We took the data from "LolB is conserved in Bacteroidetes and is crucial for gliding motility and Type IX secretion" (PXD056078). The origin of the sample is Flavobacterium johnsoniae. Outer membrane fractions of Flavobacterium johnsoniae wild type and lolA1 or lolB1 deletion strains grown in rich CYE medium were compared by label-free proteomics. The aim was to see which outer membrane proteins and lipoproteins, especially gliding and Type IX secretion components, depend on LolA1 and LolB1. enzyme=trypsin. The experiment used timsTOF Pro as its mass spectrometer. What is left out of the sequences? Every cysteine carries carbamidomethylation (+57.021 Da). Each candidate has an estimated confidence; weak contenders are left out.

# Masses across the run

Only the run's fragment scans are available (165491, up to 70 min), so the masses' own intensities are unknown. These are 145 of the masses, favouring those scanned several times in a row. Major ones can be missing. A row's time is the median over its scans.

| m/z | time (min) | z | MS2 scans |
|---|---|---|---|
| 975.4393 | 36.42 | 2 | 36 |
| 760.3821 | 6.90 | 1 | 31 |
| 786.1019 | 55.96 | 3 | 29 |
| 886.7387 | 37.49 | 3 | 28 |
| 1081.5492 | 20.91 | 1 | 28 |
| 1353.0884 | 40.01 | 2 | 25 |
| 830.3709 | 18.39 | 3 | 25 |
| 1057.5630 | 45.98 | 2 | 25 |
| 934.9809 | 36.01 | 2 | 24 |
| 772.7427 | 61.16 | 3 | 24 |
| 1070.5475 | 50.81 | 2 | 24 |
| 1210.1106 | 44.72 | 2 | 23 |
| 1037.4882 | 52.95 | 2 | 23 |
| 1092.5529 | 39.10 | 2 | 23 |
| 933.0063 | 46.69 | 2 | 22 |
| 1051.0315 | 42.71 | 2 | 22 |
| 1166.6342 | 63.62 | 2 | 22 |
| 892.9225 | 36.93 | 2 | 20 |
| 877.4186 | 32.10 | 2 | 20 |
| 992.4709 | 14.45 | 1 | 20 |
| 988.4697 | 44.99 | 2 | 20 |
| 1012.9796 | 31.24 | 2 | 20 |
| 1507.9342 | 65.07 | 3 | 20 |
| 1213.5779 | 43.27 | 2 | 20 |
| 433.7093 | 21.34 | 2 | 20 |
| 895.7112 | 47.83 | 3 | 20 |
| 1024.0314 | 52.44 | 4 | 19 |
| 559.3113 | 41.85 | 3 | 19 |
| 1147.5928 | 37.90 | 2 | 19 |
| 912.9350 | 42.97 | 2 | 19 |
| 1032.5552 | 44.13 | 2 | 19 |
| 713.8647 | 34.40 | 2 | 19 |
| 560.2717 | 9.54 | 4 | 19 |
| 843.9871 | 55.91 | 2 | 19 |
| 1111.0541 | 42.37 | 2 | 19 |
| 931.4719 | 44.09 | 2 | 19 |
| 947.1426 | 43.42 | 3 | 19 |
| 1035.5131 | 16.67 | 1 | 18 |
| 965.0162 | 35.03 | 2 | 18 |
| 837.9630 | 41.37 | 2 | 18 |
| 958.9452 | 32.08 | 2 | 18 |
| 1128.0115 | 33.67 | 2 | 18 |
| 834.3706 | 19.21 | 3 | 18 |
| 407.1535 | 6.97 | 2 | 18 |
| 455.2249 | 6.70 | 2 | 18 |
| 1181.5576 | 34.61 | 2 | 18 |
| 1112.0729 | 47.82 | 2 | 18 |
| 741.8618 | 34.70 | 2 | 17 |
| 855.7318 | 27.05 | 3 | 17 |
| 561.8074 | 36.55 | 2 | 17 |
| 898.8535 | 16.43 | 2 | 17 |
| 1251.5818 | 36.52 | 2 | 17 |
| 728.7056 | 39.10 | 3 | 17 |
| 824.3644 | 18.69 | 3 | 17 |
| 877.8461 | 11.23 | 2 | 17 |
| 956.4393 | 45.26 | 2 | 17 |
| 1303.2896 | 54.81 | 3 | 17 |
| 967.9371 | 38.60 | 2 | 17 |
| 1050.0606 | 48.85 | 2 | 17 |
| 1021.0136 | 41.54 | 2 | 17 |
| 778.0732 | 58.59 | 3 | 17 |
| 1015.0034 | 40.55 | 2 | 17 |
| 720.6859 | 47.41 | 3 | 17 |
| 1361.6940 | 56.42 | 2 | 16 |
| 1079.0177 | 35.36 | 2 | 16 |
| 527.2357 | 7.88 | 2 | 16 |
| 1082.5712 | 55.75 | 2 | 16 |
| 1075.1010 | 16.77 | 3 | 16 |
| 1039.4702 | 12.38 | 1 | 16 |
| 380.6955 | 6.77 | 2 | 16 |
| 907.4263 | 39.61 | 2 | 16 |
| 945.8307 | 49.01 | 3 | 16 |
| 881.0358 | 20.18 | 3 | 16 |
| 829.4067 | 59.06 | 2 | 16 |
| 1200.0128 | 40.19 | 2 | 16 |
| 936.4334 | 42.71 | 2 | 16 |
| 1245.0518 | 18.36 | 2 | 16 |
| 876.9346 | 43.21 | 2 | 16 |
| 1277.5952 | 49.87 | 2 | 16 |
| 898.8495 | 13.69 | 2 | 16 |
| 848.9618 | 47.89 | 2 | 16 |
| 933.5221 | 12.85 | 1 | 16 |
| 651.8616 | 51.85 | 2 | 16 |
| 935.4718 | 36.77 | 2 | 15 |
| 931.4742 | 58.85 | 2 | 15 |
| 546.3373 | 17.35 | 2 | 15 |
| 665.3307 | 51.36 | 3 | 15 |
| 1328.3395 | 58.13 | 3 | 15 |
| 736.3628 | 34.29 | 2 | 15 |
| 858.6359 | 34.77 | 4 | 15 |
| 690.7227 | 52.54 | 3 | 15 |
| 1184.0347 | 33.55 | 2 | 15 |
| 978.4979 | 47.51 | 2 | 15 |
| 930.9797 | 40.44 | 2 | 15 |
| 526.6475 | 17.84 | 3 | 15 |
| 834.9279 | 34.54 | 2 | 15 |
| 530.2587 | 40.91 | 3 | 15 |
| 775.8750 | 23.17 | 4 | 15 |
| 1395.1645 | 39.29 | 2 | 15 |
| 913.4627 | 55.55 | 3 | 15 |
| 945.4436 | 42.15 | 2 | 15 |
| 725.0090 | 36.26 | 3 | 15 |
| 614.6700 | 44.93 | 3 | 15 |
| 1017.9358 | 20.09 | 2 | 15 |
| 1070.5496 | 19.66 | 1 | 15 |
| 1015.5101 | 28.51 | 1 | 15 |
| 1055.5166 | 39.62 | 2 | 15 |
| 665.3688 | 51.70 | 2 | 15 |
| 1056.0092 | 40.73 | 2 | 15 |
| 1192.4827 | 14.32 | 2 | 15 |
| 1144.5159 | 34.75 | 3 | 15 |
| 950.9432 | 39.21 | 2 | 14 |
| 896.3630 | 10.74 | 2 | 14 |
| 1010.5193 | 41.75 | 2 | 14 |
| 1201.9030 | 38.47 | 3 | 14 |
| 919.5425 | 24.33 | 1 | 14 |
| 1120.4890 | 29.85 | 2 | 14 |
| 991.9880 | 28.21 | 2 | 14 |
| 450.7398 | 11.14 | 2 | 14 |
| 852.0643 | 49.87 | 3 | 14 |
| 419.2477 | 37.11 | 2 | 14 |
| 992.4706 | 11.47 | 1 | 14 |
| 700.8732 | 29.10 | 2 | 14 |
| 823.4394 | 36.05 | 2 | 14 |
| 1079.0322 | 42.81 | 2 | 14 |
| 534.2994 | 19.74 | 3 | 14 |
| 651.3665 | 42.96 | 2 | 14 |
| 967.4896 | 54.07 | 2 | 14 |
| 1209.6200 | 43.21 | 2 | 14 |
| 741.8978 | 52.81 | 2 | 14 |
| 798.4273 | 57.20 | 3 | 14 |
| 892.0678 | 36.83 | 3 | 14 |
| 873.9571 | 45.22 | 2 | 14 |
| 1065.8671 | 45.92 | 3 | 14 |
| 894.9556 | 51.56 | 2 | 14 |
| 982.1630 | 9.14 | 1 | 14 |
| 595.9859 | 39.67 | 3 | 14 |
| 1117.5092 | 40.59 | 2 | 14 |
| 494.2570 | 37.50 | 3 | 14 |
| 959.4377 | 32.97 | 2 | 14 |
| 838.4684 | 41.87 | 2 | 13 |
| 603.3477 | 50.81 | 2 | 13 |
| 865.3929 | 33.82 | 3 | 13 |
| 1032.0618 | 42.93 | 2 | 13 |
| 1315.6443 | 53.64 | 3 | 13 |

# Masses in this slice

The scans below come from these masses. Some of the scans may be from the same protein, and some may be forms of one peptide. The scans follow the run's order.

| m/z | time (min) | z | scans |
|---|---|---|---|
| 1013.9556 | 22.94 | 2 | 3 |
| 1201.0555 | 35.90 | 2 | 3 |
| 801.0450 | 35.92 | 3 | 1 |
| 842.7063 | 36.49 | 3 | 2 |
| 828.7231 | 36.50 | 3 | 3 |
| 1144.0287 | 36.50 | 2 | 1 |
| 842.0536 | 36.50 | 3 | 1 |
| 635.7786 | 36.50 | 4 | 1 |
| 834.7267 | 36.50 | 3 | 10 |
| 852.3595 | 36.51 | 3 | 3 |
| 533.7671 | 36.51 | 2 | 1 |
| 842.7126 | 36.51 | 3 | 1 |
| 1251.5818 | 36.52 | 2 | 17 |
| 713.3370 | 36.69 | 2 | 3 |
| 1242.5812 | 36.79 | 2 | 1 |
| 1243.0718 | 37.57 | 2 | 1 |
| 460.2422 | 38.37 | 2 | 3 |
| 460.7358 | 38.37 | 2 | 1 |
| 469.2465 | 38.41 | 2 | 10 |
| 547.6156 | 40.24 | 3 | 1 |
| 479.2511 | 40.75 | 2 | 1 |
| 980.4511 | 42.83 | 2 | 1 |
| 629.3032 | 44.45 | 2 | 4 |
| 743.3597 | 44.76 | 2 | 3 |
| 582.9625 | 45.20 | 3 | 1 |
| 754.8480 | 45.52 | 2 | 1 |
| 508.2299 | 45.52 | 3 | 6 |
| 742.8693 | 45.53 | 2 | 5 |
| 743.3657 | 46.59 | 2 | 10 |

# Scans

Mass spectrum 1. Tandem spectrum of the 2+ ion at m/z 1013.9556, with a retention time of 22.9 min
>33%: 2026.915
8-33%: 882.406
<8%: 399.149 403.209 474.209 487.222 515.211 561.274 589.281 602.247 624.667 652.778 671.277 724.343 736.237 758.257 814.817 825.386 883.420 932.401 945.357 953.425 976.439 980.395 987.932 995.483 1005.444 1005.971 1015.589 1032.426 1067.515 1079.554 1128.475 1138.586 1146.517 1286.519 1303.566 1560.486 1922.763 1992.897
Potential peptides: {"ADDNVSSSNAALGTYASNNR": "90%"}
Fragment assignments:
m/z 403.209: y3
m/z 515.211: b5
m/z 561.274: y5
m/z 602.247: b6
m/z 724.343: y6
m/z 825.386: y7
m/z 882.406: y8
m/z 995.483: y9
m/z 1005.444: parent-NH3^2+
m/z 1032.426: b11
m/z 1128.475: b12-NH3
m/z 1303.566: b14
m/z 2026.915: parent

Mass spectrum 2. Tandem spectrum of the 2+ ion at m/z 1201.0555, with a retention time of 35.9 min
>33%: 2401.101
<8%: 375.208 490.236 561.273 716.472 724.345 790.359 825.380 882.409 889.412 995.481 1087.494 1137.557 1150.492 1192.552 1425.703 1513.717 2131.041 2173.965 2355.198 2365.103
Relative to scan 1, this peptide measures about 374.20 Da heavier. The peaks in common include that scan's y6, y7, y8 and y9. Shifted by that mass: scan 1's b5 to 889.412 (b8 here).
Potential peptides: {"NIFADDNVSSSNAALGTYASNNR": "99%"}
Fragment assignments:
m/z 375.208: b3
m/z 490.236: y4
m/z 561.273: b5
m/z 724.345: y6
m/z 825.380: y7
m/z 882.409: y8
m/z 889.412: b8
m/z 995.481: y9
m/z 1087.494: y21^2+
m/z 1137.557: y11
m/z 1150.492: b11
m/z 1192.552: parent-NH3^2+
m/z 2173.965: y21
m/z 2401.101: parent

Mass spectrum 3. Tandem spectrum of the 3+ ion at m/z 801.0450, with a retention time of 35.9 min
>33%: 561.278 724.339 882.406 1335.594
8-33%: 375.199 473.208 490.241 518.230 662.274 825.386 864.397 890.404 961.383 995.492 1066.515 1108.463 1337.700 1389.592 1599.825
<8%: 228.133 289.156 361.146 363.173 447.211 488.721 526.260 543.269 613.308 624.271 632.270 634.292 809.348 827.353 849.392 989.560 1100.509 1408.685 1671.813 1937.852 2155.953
The same neutral mass as scan 2, in a different charge state and at about the same time. The peaks in common include that scan's b3, y4, y6, y7, y8 and y9.
Potential peptides: {"NIFADDNVSSSNAALGTYASNNR": "90%"}
Fragment assignments:
m/z 228.133: b2
m/z 375.199: b3
m/z 473.208: y4-NH3
m/z 490.241: y4
m/z 543.269: y5-H2O
m/z 561.278: y5
m/z 724.339: y6
m/z 825.386: y7
m/z 864.397: y8-H2O
m/z 882.406: y8
m/z 995.492: y9
m/z 1066.515: y10
m/z 1335.594: b13
m/z 1389.592: b14-NH3
m/z 1937.852: y19-H2O
m/z 2155.953: y21-H2O

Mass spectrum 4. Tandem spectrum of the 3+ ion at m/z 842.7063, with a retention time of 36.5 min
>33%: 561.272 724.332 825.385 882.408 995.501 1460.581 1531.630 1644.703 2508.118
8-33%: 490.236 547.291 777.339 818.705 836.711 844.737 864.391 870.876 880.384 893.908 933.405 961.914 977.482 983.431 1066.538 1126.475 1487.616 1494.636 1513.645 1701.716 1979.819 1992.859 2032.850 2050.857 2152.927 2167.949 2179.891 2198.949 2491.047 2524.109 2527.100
Potential peptides: {"TNIFADDNVSSSNAALGTYASNNR, carrying an aluminium ion in place of three protons (+23.958 Da) at an undetermined site": "40%", "other": "60%"}
Fragment assignments:
m/z 490.236: y4
m/z 547.291: b5
m/z 561.272: y5
m/z 724.332: y6
m/z 825.385: y7
m/z 836.711: parent-H2O^3+
m/z 864.391: y8-H2O
m/z 882.408: y8
m/z 977.482: y9-H2O
m/z 995.501: y9
m/z 1066.538: y10
m/z 1460.581: b14
m/z 1531.630: b15
m/z 1644.703: b16
m/z 1701.716: b17
m/z 1979.819: y19
m/z 2032.850: y20-H2O
m/z 2050.857: y20
m/z 2179.891: y21-H2O

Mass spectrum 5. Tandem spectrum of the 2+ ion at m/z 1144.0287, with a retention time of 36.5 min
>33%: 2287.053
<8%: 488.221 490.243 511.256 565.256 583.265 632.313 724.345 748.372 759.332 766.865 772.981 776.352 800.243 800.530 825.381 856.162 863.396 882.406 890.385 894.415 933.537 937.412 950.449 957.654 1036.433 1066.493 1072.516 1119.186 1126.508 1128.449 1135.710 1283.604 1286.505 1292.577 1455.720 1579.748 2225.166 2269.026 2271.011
Against scan 2, the neutral mass is about 114.05 Da lighter. Shared peaks include that scan's y4, y6, y7 and y8.
Potential peptides: {"IFADDNVSSSNAALGTYASNNR": "85%", "other": "15%"}
Fragment assignments:
m/z 490.243: y4
m/z 724.345: y6
m/z 825.381: y7
m/z 863.396: y17^2+
m/z 882.406: y8
m/z 1292.577: b13
m/z 2287.053: parent

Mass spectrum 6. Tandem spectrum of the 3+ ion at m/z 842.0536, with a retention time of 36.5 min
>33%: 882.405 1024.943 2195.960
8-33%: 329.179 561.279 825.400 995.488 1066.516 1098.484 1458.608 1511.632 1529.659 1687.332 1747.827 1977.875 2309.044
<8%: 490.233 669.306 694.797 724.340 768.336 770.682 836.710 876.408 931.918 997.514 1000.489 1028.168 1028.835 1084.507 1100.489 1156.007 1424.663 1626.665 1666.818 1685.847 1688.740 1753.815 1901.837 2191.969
Against scan 3, this peptide measures about 123.03 Da heavier. Recurring here: that scan's y4, y5, y6, y7, y8, y9 and y10. Shifted by that mass: scan 3's b13 to 1458.608 (b14 here).
Potential peptides: {"TNIFADDNVSSSNAALGTYASNNR + a sodium ion in place of a proton (+21.982 Da) (site open)": "90%"}
Fragment assignments:
m/z 329.179: b3
m/z 490.233: y4
m/z 561.279: y5
m/z 724.340: y6
m/z 825.400: y7
m/z 882.405: y8
m/z 931.918: y18^2+
m/z 995.488: y9
m/z 1024.943: y20^2+
m/z 1066.516: y10
m/z 1098.484: y21^2+
m/z 1458.608: b14
m/z 1511.632: b15-H2O
m/z 1529.659: b15
m/z 1977.875: y19
m/z 2195.960: y21
m/z 2309.044: y22

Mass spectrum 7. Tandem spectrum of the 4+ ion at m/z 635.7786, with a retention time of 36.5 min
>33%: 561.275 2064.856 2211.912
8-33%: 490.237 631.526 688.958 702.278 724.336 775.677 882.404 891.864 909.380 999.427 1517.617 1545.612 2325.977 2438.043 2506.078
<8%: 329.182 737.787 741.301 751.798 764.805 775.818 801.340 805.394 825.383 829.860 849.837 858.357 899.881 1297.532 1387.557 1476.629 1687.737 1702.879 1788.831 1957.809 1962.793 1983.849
Potential peptides: {"TNIFADDNVSSSNAALGTYASNNR + a calcium ion in place of two protons (+37.947 Da) (site open)": "40%", "other": "60%"}
Fragment assignments:
m/z 329.182: b3
m/z 490.237: y4
m/z 561.275: y5
m/z 631.526: parent-NH3^4+
m/z 724.336: y6
m/z 825.383: y7
m/z 882.404: y8
m/z 1517.617: a15
m/z 1545.612: b15
m/z 1962.793: b19-NH3
m/z 2064.856: y20
m/z 2211.912: y21

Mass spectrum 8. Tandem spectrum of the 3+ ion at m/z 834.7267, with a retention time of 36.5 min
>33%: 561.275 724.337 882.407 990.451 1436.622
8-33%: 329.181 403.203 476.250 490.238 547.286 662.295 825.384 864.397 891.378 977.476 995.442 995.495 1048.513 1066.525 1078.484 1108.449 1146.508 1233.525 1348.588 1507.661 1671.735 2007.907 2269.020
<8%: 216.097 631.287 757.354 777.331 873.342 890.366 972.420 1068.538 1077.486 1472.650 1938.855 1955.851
Compared with scan 6, the neutral mass is about 21.98 Da lighter. The peaks in common include scan 6's b3, y4, y5, y6, y7, y8, y9 and y10. Shifted by that mass: scan 6's b14 to 1436.622, b15 to 1507.661.
Potential peptides: {"TNIFADDNVSSSNAALGTYASNNR": "99%"}
Fragment assignments:
m/z 216.097: b2
m/z 329.181: b3
m/z 403.203: y3
m/z 476.250: b4
m/z 490.238: y4
m/z 547.286: b5
m/z 561.275: y5
m/z 724.337: y6
m/z 777.331: b7
m/z 825.384: y7
m/z 864.397: y8-H2O
m/z 882.407: y8
m/z 891.378: b8
m/z 977.476: y9-H2O
m/z 990.451: b9
m/z 995.495: y9
m/z 1048.513: y10-H2O
m/z 1066.525: y10
m/z 1077.486: b10
m/z 1078.484: y21-H2O^2+
m/z 1146.508: b11-H2O
m/z 1233.525: b12-H2O
m/z 1436.622: b14
m/z 1507.661: b15
m/z 1938.855: y19-NH3
m/z 1955.851: y19
m/z 2269.020: y22-H2O

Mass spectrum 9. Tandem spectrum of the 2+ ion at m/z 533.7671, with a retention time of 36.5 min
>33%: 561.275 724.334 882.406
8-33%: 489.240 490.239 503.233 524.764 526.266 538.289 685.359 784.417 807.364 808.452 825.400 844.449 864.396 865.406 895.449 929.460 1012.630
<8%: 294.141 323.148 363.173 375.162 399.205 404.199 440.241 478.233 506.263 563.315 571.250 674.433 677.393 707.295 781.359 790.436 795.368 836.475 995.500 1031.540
Compared with scan 1, this peptide measures about 960.38 Da lighter. Shared peaks include that scan's y5, y6, y7, y8 and y9.
Potential peptides: {"ALGTYASNNR": "99%"}
Fragment assignments:
m/z 489.240: y9-H2O^2+
m/z 490.239: y4
m/z 506.263: b5
m/z 524.764: parent-H2O^2+
m/z 561.275: y5
m/z 724.334: y6
m/z 807.364: y7-H2O
m/z 825.400: y7
m/z 864.396: y8-H2O
m/z 882.406: y8
m/z 995.500: y9

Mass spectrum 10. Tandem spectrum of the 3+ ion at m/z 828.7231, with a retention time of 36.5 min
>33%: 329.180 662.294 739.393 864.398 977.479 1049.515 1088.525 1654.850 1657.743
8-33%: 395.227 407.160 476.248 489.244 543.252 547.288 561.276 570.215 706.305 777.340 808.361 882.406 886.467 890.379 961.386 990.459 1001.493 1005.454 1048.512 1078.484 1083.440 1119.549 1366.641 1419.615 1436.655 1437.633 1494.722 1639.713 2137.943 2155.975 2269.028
Potential peptides: {"TNIFADDNVSSSNAALGT(-h2o)YASNNR": "35%", "other": "65%"}
Fragment assignments:
m/z 329.180: b3
m/z 476.248: b4
m/z 489.244: y9^2+
m/z 547.288: b5
m/z 561.276: y5
m/z 777.340: b7
m/z 864.398: y8
m/z 977.479: y9
m/z 990.459: b9
m/z 1048.512: y10
m/z 1078.484: y21^2+
m/z 1119.549: y11
m/z 1419.615: b14-NH3
m/z 1436.655: b14
m/z 1494.722: y15
m/z 2137.943: y21-H2O
m/z 2155.975: y21
m/z 2269.028: y22

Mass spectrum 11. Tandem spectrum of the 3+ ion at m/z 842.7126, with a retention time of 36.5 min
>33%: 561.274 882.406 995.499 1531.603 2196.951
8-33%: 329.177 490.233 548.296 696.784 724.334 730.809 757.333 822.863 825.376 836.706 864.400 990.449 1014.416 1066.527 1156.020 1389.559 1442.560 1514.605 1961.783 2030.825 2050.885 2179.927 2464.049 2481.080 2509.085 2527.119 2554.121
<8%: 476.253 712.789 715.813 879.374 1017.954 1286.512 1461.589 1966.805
Compared with scan 8, this peptide measures about 23.96 Da heavier. Recurring here: scan 8's b4, y4, y5, y6, y7, y8, y9 and y10. Shifted by that mass: scan 8's b9 to 1014.416, b15 to 1531.603.
Potential peptides: {"TNIFADDNVSSSNAALGTYASNNR and an aluminium ion in place of three protons (+23.958 Da), position not fixed by the fragments": "90%"}
Fragment assignments:
m/z 329.177: b3
m/z 476.253: b4
m/z 490.233: y4
m/z 561.274: y5
m/z 724.334: y6
m/z 825.376: y7
m/z 836.706: parent-H2O^3+
m/z 864.400: y8-H2O
m/z 882.406: y8
m/z 995.499: y9
m/z 1014.416: b9
m/z 1066.527: y10
m/z 1156.020: y22^2+
m/z 1389.559: b13
m/z 1442.560: b14-H2O
m/z 1514.605: b15-NH3
m/z 1531.603: b15
m/z 1961.783: y19-H2O
m/z 2050.885: y20
m/z 2179.927: y21-H2O

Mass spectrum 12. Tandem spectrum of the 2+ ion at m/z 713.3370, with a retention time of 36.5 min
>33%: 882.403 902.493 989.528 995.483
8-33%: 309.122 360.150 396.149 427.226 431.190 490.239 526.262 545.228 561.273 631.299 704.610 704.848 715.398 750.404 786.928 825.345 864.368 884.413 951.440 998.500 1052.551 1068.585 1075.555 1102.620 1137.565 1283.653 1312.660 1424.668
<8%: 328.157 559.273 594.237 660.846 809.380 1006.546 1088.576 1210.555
Compared with scan 9, this peptide measures about 359.14 Da heavier. The peaks in common include that scan's y4, y5, y8 and y9.
Potential peptides: {"SSNAALGTYASNNR": "90%"}
Fragment assignments:
m/z 360.150: b4
m/z 431.190: b5
m/z 490.239: y4
m/z 526.262: b6-H2O
m/z 561.273: y5
m/z 882.403: y8
m/z 995.483: y9
m/z 1137.565: y11

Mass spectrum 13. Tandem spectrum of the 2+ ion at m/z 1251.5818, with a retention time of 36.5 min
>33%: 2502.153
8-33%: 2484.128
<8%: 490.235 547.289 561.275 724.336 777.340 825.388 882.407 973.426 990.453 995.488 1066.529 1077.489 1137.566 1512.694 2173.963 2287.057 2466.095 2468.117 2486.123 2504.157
Same neutral mass as scan 8, at another charge and at about the same time. Shared peaks include scan 8's b10, y4, y5, y6, y7, y8, y9 and y10.
Potential peptides: {"TNIFADDNVSSSNAALGTYASNNR": "99%"}
Fragment assignments:
m/z 490.235: y4
m/z 547.289: b5
m/z 561.275: y5
m/z 724.336: y6
m/z 777.340: b7
m/z 825.388: y7
m/z 882.407: y8
m/z 973.426: b9-NH3
m/z 990.453: b9
m/z 995.488: y9
m/z 1066.529: y10
m/z 1077.489: b10
m/z 1137.566: y11
m/z 1512.694: y15
m/z 2173.963: y21
m/z 2287.057: y22
m/z 2502.153: parent

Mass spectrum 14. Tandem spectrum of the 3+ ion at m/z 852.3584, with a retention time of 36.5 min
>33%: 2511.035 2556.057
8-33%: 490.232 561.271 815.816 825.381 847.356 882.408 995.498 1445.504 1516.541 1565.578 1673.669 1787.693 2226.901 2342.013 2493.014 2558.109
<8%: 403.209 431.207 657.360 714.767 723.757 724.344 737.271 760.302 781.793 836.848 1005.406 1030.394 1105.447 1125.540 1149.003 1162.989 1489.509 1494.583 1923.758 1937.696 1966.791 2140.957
Potential peptides: {"TNIFADDNVSSSNAALGTYASNNR and an iron(III) ion in place of three protons (+52.911 Da), position not fixed by the fragments": "40%", "other": "60%"}
Fragment assignments:
m/z 403.209: y3
m/z 490.232: y4
m/z 561.271: y5
m/z 724.344: y6
m/z 825.381: y7
m/z 882.408: y8
m/z 995.498: y9
m/z 1105.447: y21-NH3^2+
m/z 1673.669: b16
m/z 2226.901: y21

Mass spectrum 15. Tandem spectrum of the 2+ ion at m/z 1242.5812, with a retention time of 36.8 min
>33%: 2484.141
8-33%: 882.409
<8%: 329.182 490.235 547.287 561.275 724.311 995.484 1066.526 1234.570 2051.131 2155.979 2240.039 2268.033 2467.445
Potential peptides: {"TNIFADDNVSSS(-h2o)NAALGTYASNNR": "10%", "TNIFADDNVS(-h2o)SSNAALGTYASNNR": "10%", "TNIFADDNVSS(-h2o)SNAALGTYASNNR": "10%", "TNIFAD(-h2o)DNVSSSNAALGTYASNNR": "5%", "other": "65%"}
The peaks do not settle the modification site.
Fragment assignments for the leading candidate:
m/z 329.182: b3
m/z 490.235: y4
m/z 547.287: b5
m/z 561.275: y5
m/z 882.409: y8
m/z 995.484: y9
m/z 1066.526: y10
m/z 1234.570: y12-NH3
m/z 2155.979: y21
m/z 2484.141: parent

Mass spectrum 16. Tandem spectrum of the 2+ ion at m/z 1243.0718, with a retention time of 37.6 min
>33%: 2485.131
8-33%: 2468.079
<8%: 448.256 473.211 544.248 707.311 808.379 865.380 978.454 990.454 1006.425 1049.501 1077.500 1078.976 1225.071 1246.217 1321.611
Potential peptides: {"TNIFADDNVSSSNAALGTYASN(-nh3)NR": "20%", "TNIFADDNVSSSNAALGTYASNN(-nh3)R": "20%", "other": "60%"}
The peaks do not settle the modification site.
Fragment assignments for the leading candidate:
m/z 473.211: y4
m/z 544.248: y5
m/z 707.311: y6
m/z 865.380: y8
m/z 990.454: b9
m/z 1049.501: y10
m/z 1078.976: y21^2+
m/z 1321.611: y13
m/z 2485.131: parent

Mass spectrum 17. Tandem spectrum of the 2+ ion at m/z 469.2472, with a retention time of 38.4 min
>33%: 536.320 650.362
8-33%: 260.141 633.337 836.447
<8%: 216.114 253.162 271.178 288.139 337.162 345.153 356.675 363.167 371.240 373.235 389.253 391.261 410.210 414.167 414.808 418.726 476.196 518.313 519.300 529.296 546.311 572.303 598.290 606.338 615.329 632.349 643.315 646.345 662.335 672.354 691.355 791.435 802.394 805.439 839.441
Potential peptides: {"TWNFTLR": "99%"}
Fragment assignments:
m/z 260.141: a2
m/z 271.178: y2-NH3
m/z 288.139: b2
m/z 363.167: int. NFT
m/z 371.240: y3-H2O
m/z 389.253: y3
m/z 410.210: y6-NH3^2+
m/z 418.726: y6^2+
m/z 518.313: y4-H2O
m/z 519.300: y4-NH3
m/z 536.320: y4
m/z 632.349: y5-H2O
m/z 633.337: y5-NH3
m/z 650.362: y5
m/z 836.447: y6

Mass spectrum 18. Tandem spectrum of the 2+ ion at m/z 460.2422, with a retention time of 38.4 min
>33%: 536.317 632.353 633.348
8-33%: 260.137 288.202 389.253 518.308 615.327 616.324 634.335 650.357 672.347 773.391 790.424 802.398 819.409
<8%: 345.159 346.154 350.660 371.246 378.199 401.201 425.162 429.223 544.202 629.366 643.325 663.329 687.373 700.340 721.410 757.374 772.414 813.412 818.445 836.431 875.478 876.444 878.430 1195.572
Potential peptides: no confident match

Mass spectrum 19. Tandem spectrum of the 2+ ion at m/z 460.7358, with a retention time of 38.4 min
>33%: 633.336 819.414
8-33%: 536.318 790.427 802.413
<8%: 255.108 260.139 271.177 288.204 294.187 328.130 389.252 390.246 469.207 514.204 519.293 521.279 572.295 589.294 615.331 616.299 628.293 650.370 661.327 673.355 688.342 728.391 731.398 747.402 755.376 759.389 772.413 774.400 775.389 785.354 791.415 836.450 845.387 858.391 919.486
Potential peptides: no peptide assigned

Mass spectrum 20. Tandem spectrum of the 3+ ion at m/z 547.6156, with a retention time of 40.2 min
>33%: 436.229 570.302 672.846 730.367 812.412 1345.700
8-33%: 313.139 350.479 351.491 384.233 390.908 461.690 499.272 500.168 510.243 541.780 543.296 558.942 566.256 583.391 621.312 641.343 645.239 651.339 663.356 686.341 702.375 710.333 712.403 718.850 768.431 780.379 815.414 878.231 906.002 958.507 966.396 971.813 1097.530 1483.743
Potential peptides: {"RGVADANQVFFGFGR": "90%"}
Fragment assignments:
m/z 384.233: b4
m/z 436.229: y4
m/z 499.272: b5
m/z 570.302: b6
m/z 730.367: y6
m/z 812.412: b8

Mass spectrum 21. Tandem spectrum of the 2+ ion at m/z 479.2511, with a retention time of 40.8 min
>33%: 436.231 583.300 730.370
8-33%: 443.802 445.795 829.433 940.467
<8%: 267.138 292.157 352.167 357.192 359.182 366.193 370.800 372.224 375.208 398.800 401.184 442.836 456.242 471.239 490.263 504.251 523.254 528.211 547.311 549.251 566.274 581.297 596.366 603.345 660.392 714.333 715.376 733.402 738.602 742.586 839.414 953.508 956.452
Potential peptides: {"QVFFGFGR": "98%"}
Fragment assignments:
m/z 292.157: y5^2+
m/z 352.167: int. FFG
m/z 357.192: b3-H2O
m/z 375.208: b3
m/z 436.231: y4
m/z 504.251: b4-H2O
m/z 566.274: y5-NH3
m/z 583.300: y5
m/z 730.370: y6
m/z 829.433: y7

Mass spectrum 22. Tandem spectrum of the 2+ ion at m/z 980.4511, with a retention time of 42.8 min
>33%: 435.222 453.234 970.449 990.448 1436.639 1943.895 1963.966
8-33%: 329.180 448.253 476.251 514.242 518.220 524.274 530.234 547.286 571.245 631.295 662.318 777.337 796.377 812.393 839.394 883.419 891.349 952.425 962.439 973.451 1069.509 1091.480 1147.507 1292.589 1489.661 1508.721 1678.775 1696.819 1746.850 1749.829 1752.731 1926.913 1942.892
Relative to scan 13, this peptide measures about 542.26 Da lighter. Recurring here: scan 13's b5, b7 and b9. Shifted by that mass: scan 13's y9 to 453.234 (y4 here), y10 to 524.274 (y5 here), y15 to 970.449 (y10 here).
Potential peptides: {"TNIFADDNVSSSNAALGTY": "99%"}
Fragment assignments:
m/z 329.180: b3
m/z 435.222: y4-H2O
m/z 448.253: a4
m/z 453.234: y4
m/z 476.251: b4
m/z 524.274: y5
m/z 547.286: b5
m/z 662.318: b6
m/z 777.337: b7
m/z 796.377: y8
m/z 883.419: y9
m/z 952.425: y10-H2O
m/z 970.449: y10
m/z 990.448: b9
m/z 1069.509: y11
m/z 1147.507: b11-NH3
m/z 1436.639: b14
m/z 1489.661: b15-H2O

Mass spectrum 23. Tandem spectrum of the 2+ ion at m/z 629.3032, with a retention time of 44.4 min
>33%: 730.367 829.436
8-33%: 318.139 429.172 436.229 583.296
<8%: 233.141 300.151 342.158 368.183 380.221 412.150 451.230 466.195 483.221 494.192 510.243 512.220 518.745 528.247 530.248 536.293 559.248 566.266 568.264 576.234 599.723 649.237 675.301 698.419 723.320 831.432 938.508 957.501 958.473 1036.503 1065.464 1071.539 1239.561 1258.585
Compared with scan 21, this peptide measures about 300.10 Da heavier. Recurring here: scan 21's y4, y5, y6 and y7. Moved by the same mass: that scan's b3 to 675.301 (b6 here).
Potential peptides: {"DANQVFFGFGR": "99%"}
Fragment assignments:
m/z 412.150: b4-NH3
m/z 429.172: b4
m/z 436.229: y4
m/z 528.247: b5
m/z 566.266: y5-NH3
m/z 583.296: y5
m/z 675.301: b6
m/z 730.367: y6
m/z 829.436: y7
m/z 957.501: y8
m/z 1065.464: b10-H2O
m/z 1071.539: y9

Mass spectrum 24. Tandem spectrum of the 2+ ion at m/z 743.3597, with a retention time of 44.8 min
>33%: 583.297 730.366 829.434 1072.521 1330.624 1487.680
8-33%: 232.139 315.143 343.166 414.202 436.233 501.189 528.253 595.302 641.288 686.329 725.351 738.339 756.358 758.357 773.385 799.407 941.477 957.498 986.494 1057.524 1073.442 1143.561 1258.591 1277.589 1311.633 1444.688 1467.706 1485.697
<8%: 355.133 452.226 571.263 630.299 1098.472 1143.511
Against scan 23, the neutral mass is about 228.11 Da heavier. Shared peaks include that scan's y4, y5, y6, y7 and y8. Moved by the same mass: that scan's b5 to 756.358 (b8 here).
Potential peptides: {"GVADAN(deam)QVFFGFGR": "98%"}
Fragment assignments:
m/z 232.139: y2
m/z 343.166: b4
m/z 414.202: b5
m/z 436.233: y4
m/z 528.253: y9-NH3^2+
m/z 583.297: y5
m/z 730.366: y6
m/z 738.339: b8-H2O
m/z 756.358: b8
m/z 829.434: y7
m/z 957.498: y8
m/z 1072.521: y9
m/z 1143.561: y10
m/z 1258.591: y11
m/z 1311.633: y12-H2O

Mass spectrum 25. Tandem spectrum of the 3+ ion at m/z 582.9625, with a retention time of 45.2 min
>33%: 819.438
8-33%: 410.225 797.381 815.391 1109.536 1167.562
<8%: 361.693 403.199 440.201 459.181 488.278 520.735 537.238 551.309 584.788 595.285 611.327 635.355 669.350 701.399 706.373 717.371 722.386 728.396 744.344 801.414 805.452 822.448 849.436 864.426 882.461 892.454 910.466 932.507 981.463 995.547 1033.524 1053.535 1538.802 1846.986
Potential peptides: unidentified

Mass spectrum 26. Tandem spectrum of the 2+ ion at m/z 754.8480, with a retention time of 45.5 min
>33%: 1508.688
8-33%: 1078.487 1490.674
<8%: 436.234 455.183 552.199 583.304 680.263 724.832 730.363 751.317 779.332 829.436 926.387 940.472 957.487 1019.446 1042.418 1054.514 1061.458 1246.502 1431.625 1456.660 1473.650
Potential peptides: {"GVADANQVFFGFGR with an aluminium ion in place of three protons (+23.958 Da) (unlocalised)": "40%", "other": "60%"}
Fragment assignments:
m/z 436.234: y4
m/z 552.199: b6
m/z 583.304: y5
m/z 680.263: b7
m/z 730.363: y6
m/z 779.332: b8
m/z 829.436: y7
m/z 926.387: b9
m/z 940.472: y8-NH3
m/z 957.487: y8
m/z 1054.514: y9-NH3
m/z 1508.688: parent

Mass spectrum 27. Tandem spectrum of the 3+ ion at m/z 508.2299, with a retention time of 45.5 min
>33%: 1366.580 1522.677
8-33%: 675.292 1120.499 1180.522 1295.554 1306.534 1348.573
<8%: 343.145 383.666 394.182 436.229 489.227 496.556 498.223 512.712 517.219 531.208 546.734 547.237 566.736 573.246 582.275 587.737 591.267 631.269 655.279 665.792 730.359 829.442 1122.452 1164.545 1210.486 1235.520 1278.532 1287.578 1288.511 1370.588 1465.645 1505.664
Potential peptides: unidentified

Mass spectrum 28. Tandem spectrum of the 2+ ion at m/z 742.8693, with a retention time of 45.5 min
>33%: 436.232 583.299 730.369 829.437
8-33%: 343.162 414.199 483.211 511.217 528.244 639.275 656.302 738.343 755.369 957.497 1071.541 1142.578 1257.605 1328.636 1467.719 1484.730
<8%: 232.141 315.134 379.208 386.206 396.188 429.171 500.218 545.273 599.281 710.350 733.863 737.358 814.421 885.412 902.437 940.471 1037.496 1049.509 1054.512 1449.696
Relative to scan 24, this peptide measures about 0.98 Da lighter. Shared peaks include that scan's b4, b5, y2, y4, y5, y6, y7 and y8. Moved by the same mass: that scan's b8 to 755.369, y9 to 1071.541, y10 to 1142.578, y11 to 1257.605.
Potential peptides: {"GVADANQVFFGFGR": "99%"}
Fragment assignments:
m/z 232.141: y2
m/z 343.162: b4
m/z 379.208: y3
m/z 386.206: a5
m/z 396.188: b5-H2O
m/z 414.199: b5
m/z 429.171: int. DANQ
m/z 436.232: y4
m/z 511.217: b6-NH3
m/z 528.244: b6
m/z 583.299: y5
m/z 639.275: b7-NH3
m/z 656.302: b7
m/z 730.369: y6
m/z 733.863: parent-H2O^2+
m/z 737.358: b8-H2O
m/z 738.343: b8-NH3
m/z 755.369: b8
m/z 829.437: y7
m/z 885.412: b9-NH3
m/z 902.437: b9
m/z 940.471: y8-NH3
m/z 957.497: y8
m/z 1049.509: b10
m/z 1054.512: y9-NH3
m/z 1071.541: y9
m/z 1142.578: y10
m/z 1257.605: y11
m/z 1328.636: y12
m/z 1484.730: parent

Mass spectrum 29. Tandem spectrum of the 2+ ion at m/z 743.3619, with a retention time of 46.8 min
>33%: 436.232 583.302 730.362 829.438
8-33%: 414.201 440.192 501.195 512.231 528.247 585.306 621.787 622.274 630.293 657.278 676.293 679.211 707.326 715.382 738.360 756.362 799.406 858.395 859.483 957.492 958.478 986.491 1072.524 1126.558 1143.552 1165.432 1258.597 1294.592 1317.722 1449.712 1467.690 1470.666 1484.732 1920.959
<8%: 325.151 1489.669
The same precursor as scan 24, but 2 min later. A modification may sit on another residue here, which would move the fragments between the two sites. The peaks in common include that scan's b8, y4, y5, y6, y7, y9, y10 and y11.
Potential peptides: {"GVADANQ(deam)VFFGFGR": "90%", "GVADAN(deam)QVFFGFGR": "5%"}
The peaks do not settle the modification site.
Fragment assignments for the leading candidate:
m/z 325.151: b4-H2O
m/z 414.201: b5
m/z 436.232: y4
m/z 528.247: b6
m/z 583.302: y5
m/z 657.278: b7
m/z 730.362: y6
m/z 756.362: b8
m/z 829.438: y7
m/z 958.478: y8
m/z 1072.524: y9
m/z 1143.552: y10
m/z 1258.597: y11
m/z 1294.592: b13-NH3

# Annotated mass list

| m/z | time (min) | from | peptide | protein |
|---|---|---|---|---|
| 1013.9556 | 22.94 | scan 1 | ADDNVSSSNAALGTYASNNR | SusC-like TonB-dependent receptor (A5FLZ8) |
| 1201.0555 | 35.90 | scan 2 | NIFADDNVSSSNAALGTYASNNR | SusC-like TonB-dependent receptor (A5FLZ8) |
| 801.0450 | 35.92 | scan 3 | NIFADDNVSSSNAALGTYASNNR | SusC-like TonB-dependent receptor (A5FLZ8) |
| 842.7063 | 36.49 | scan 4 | TNIFADDNVSSSNAALGTYASNNR, carrying an aluminium ion in place of three protons (+23.958 Da) at an undetermined site (only a guess) | SusC-like TonB-dependent receptor (A5FLZ8), if the peptide is right |
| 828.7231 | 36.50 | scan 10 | TNIFADDNVSSSNAALGT(-h2o)YASNNR (only a guess) | SusC-like TonB-dependent receptor (A5FLZ8), if the peptide is right |
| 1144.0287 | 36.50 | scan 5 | IFADDNVSSSNAALGTYASNNR | SusC-like TonB-dependent receptor (A5FLZ8) |
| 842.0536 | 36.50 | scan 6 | TNIFADDNVSSSNAALGTYASNNR + a sodium ion in place of a proton (+21.982 Da) (site open) | SusC-like TonB-dependent receptor (A5FLZ8) |
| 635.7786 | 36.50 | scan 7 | TNIFADDNVSSSNAALGTYASNNR and a calcium ion in place of two protons (+37.947 Da), position not fixed by the fragments (only a guess) | SusC-like TonB-dependent receptor (A5FLZ8), if the peptide is right |
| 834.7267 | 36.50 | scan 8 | TNIFADDNVSSSNAALGTYASNNR | SusC-like TonB-dependent receptor (A5FLZ8) |
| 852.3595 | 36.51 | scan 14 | TNIFADDNVSSSNAALGTYASNNR with an iron(III) ion in place of three protons (+52.911 Da); the site is not settled (only a guess) | SusC-like TonB-dependent receptor (A5FLZ8), if the peptide is right |
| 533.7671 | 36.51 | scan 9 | ALGTYASNNR | SusC-like TonB-dependent receptor (A5FLZ8) |
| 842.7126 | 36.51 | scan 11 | TNIFADDNVSSSNAALGTYASNNR and an aluminium ion in place of three protons (+23.958 Da), position not fixed by the fragments | SusC-like TonB-dependent receptor (A5FLZ8) |
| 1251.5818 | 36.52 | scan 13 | TNIFADDNVSSSNAALGTYASNNR | SusC-like TonB-dependent receptor (A5FLZ8) |
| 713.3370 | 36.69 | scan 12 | SSNAALGTYASNNR | SusC-like TonB-dependent receptor (A5FLZ8) |
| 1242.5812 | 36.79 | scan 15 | TNIFADDNVSSS(-h2o)NAALGTYASNNR (only a guess) | SusC-like TonB-dependent receptor (A5FLZ8), if the peptide is right |
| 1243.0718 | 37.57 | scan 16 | TNIFADDNVSSSNAALGTYASN(-nh3)NR (only a guess) | SusC-like TonB-dependent receptor (A5FLZ8), if the peptide is right |
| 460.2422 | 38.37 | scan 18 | unknown | - |
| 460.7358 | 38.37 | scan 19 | unknown | - |
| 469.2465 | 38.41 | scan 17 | TWNFTLR | SusC-like TonB-dependent receptor (A5FLZ8) |
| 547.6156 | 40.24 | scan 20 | RGVADANQVFFGFGR | SusC-like TonB-dependent receptor (A5FLZ8) |
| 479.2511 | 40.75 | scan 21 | QVFFGFGR | SusC-like TonB-dependent receptor (A5FLZ8) |
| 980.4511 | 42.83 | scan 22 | TNIFADDNVSSSNAALGTY | SusC-like TonB-dependent receptor (A5FLZ8) |
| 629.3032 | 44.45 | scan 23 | DANQVFFGFGR | SusC-like TonB-dependent receptor (A5FLZ8) |
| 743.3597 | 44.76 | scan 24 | GVADAN(deam)QVFFGFGR | SusC-like TonB-dependent receptor (A5FLZ8) |
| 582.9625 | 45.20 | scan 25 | unknown | - |
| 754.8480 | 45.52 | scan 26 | GVADANQVFFGFGR, carrying an aluminium ion in place of three protons (+23.958 Da) at an undetermined site (only a guess) | SusC-like TonB-dependent receptor (A5FLZ8), if the peptide is right |
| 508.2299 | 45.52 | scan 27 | unknown | - |
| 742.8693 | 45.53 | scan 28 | GVADANQVFFGFGR | SusC-like TonB-dependent receptor (A5FLZ8) |
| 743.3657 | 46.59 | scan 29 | GVADANQ(deam)VFFGFGR (site uncertain) | SusC-like TonB-dependent receptor (A5FLZ8) |

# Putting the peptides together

- Scans 1, 2, 3, 5, 6, 8, 9, 11, 12, 13, 17, 20, 21, 22, 23, 24, 28 and 29: 12 peptides of SusC-like TonB-dependent receptor (Fjoh_0736, A5FLZ8). These scans cover residues 892-915 and 918-939 of its 942 residues. Scans 4, 7, 10, 14, 15, 16 and 26 may belong here too.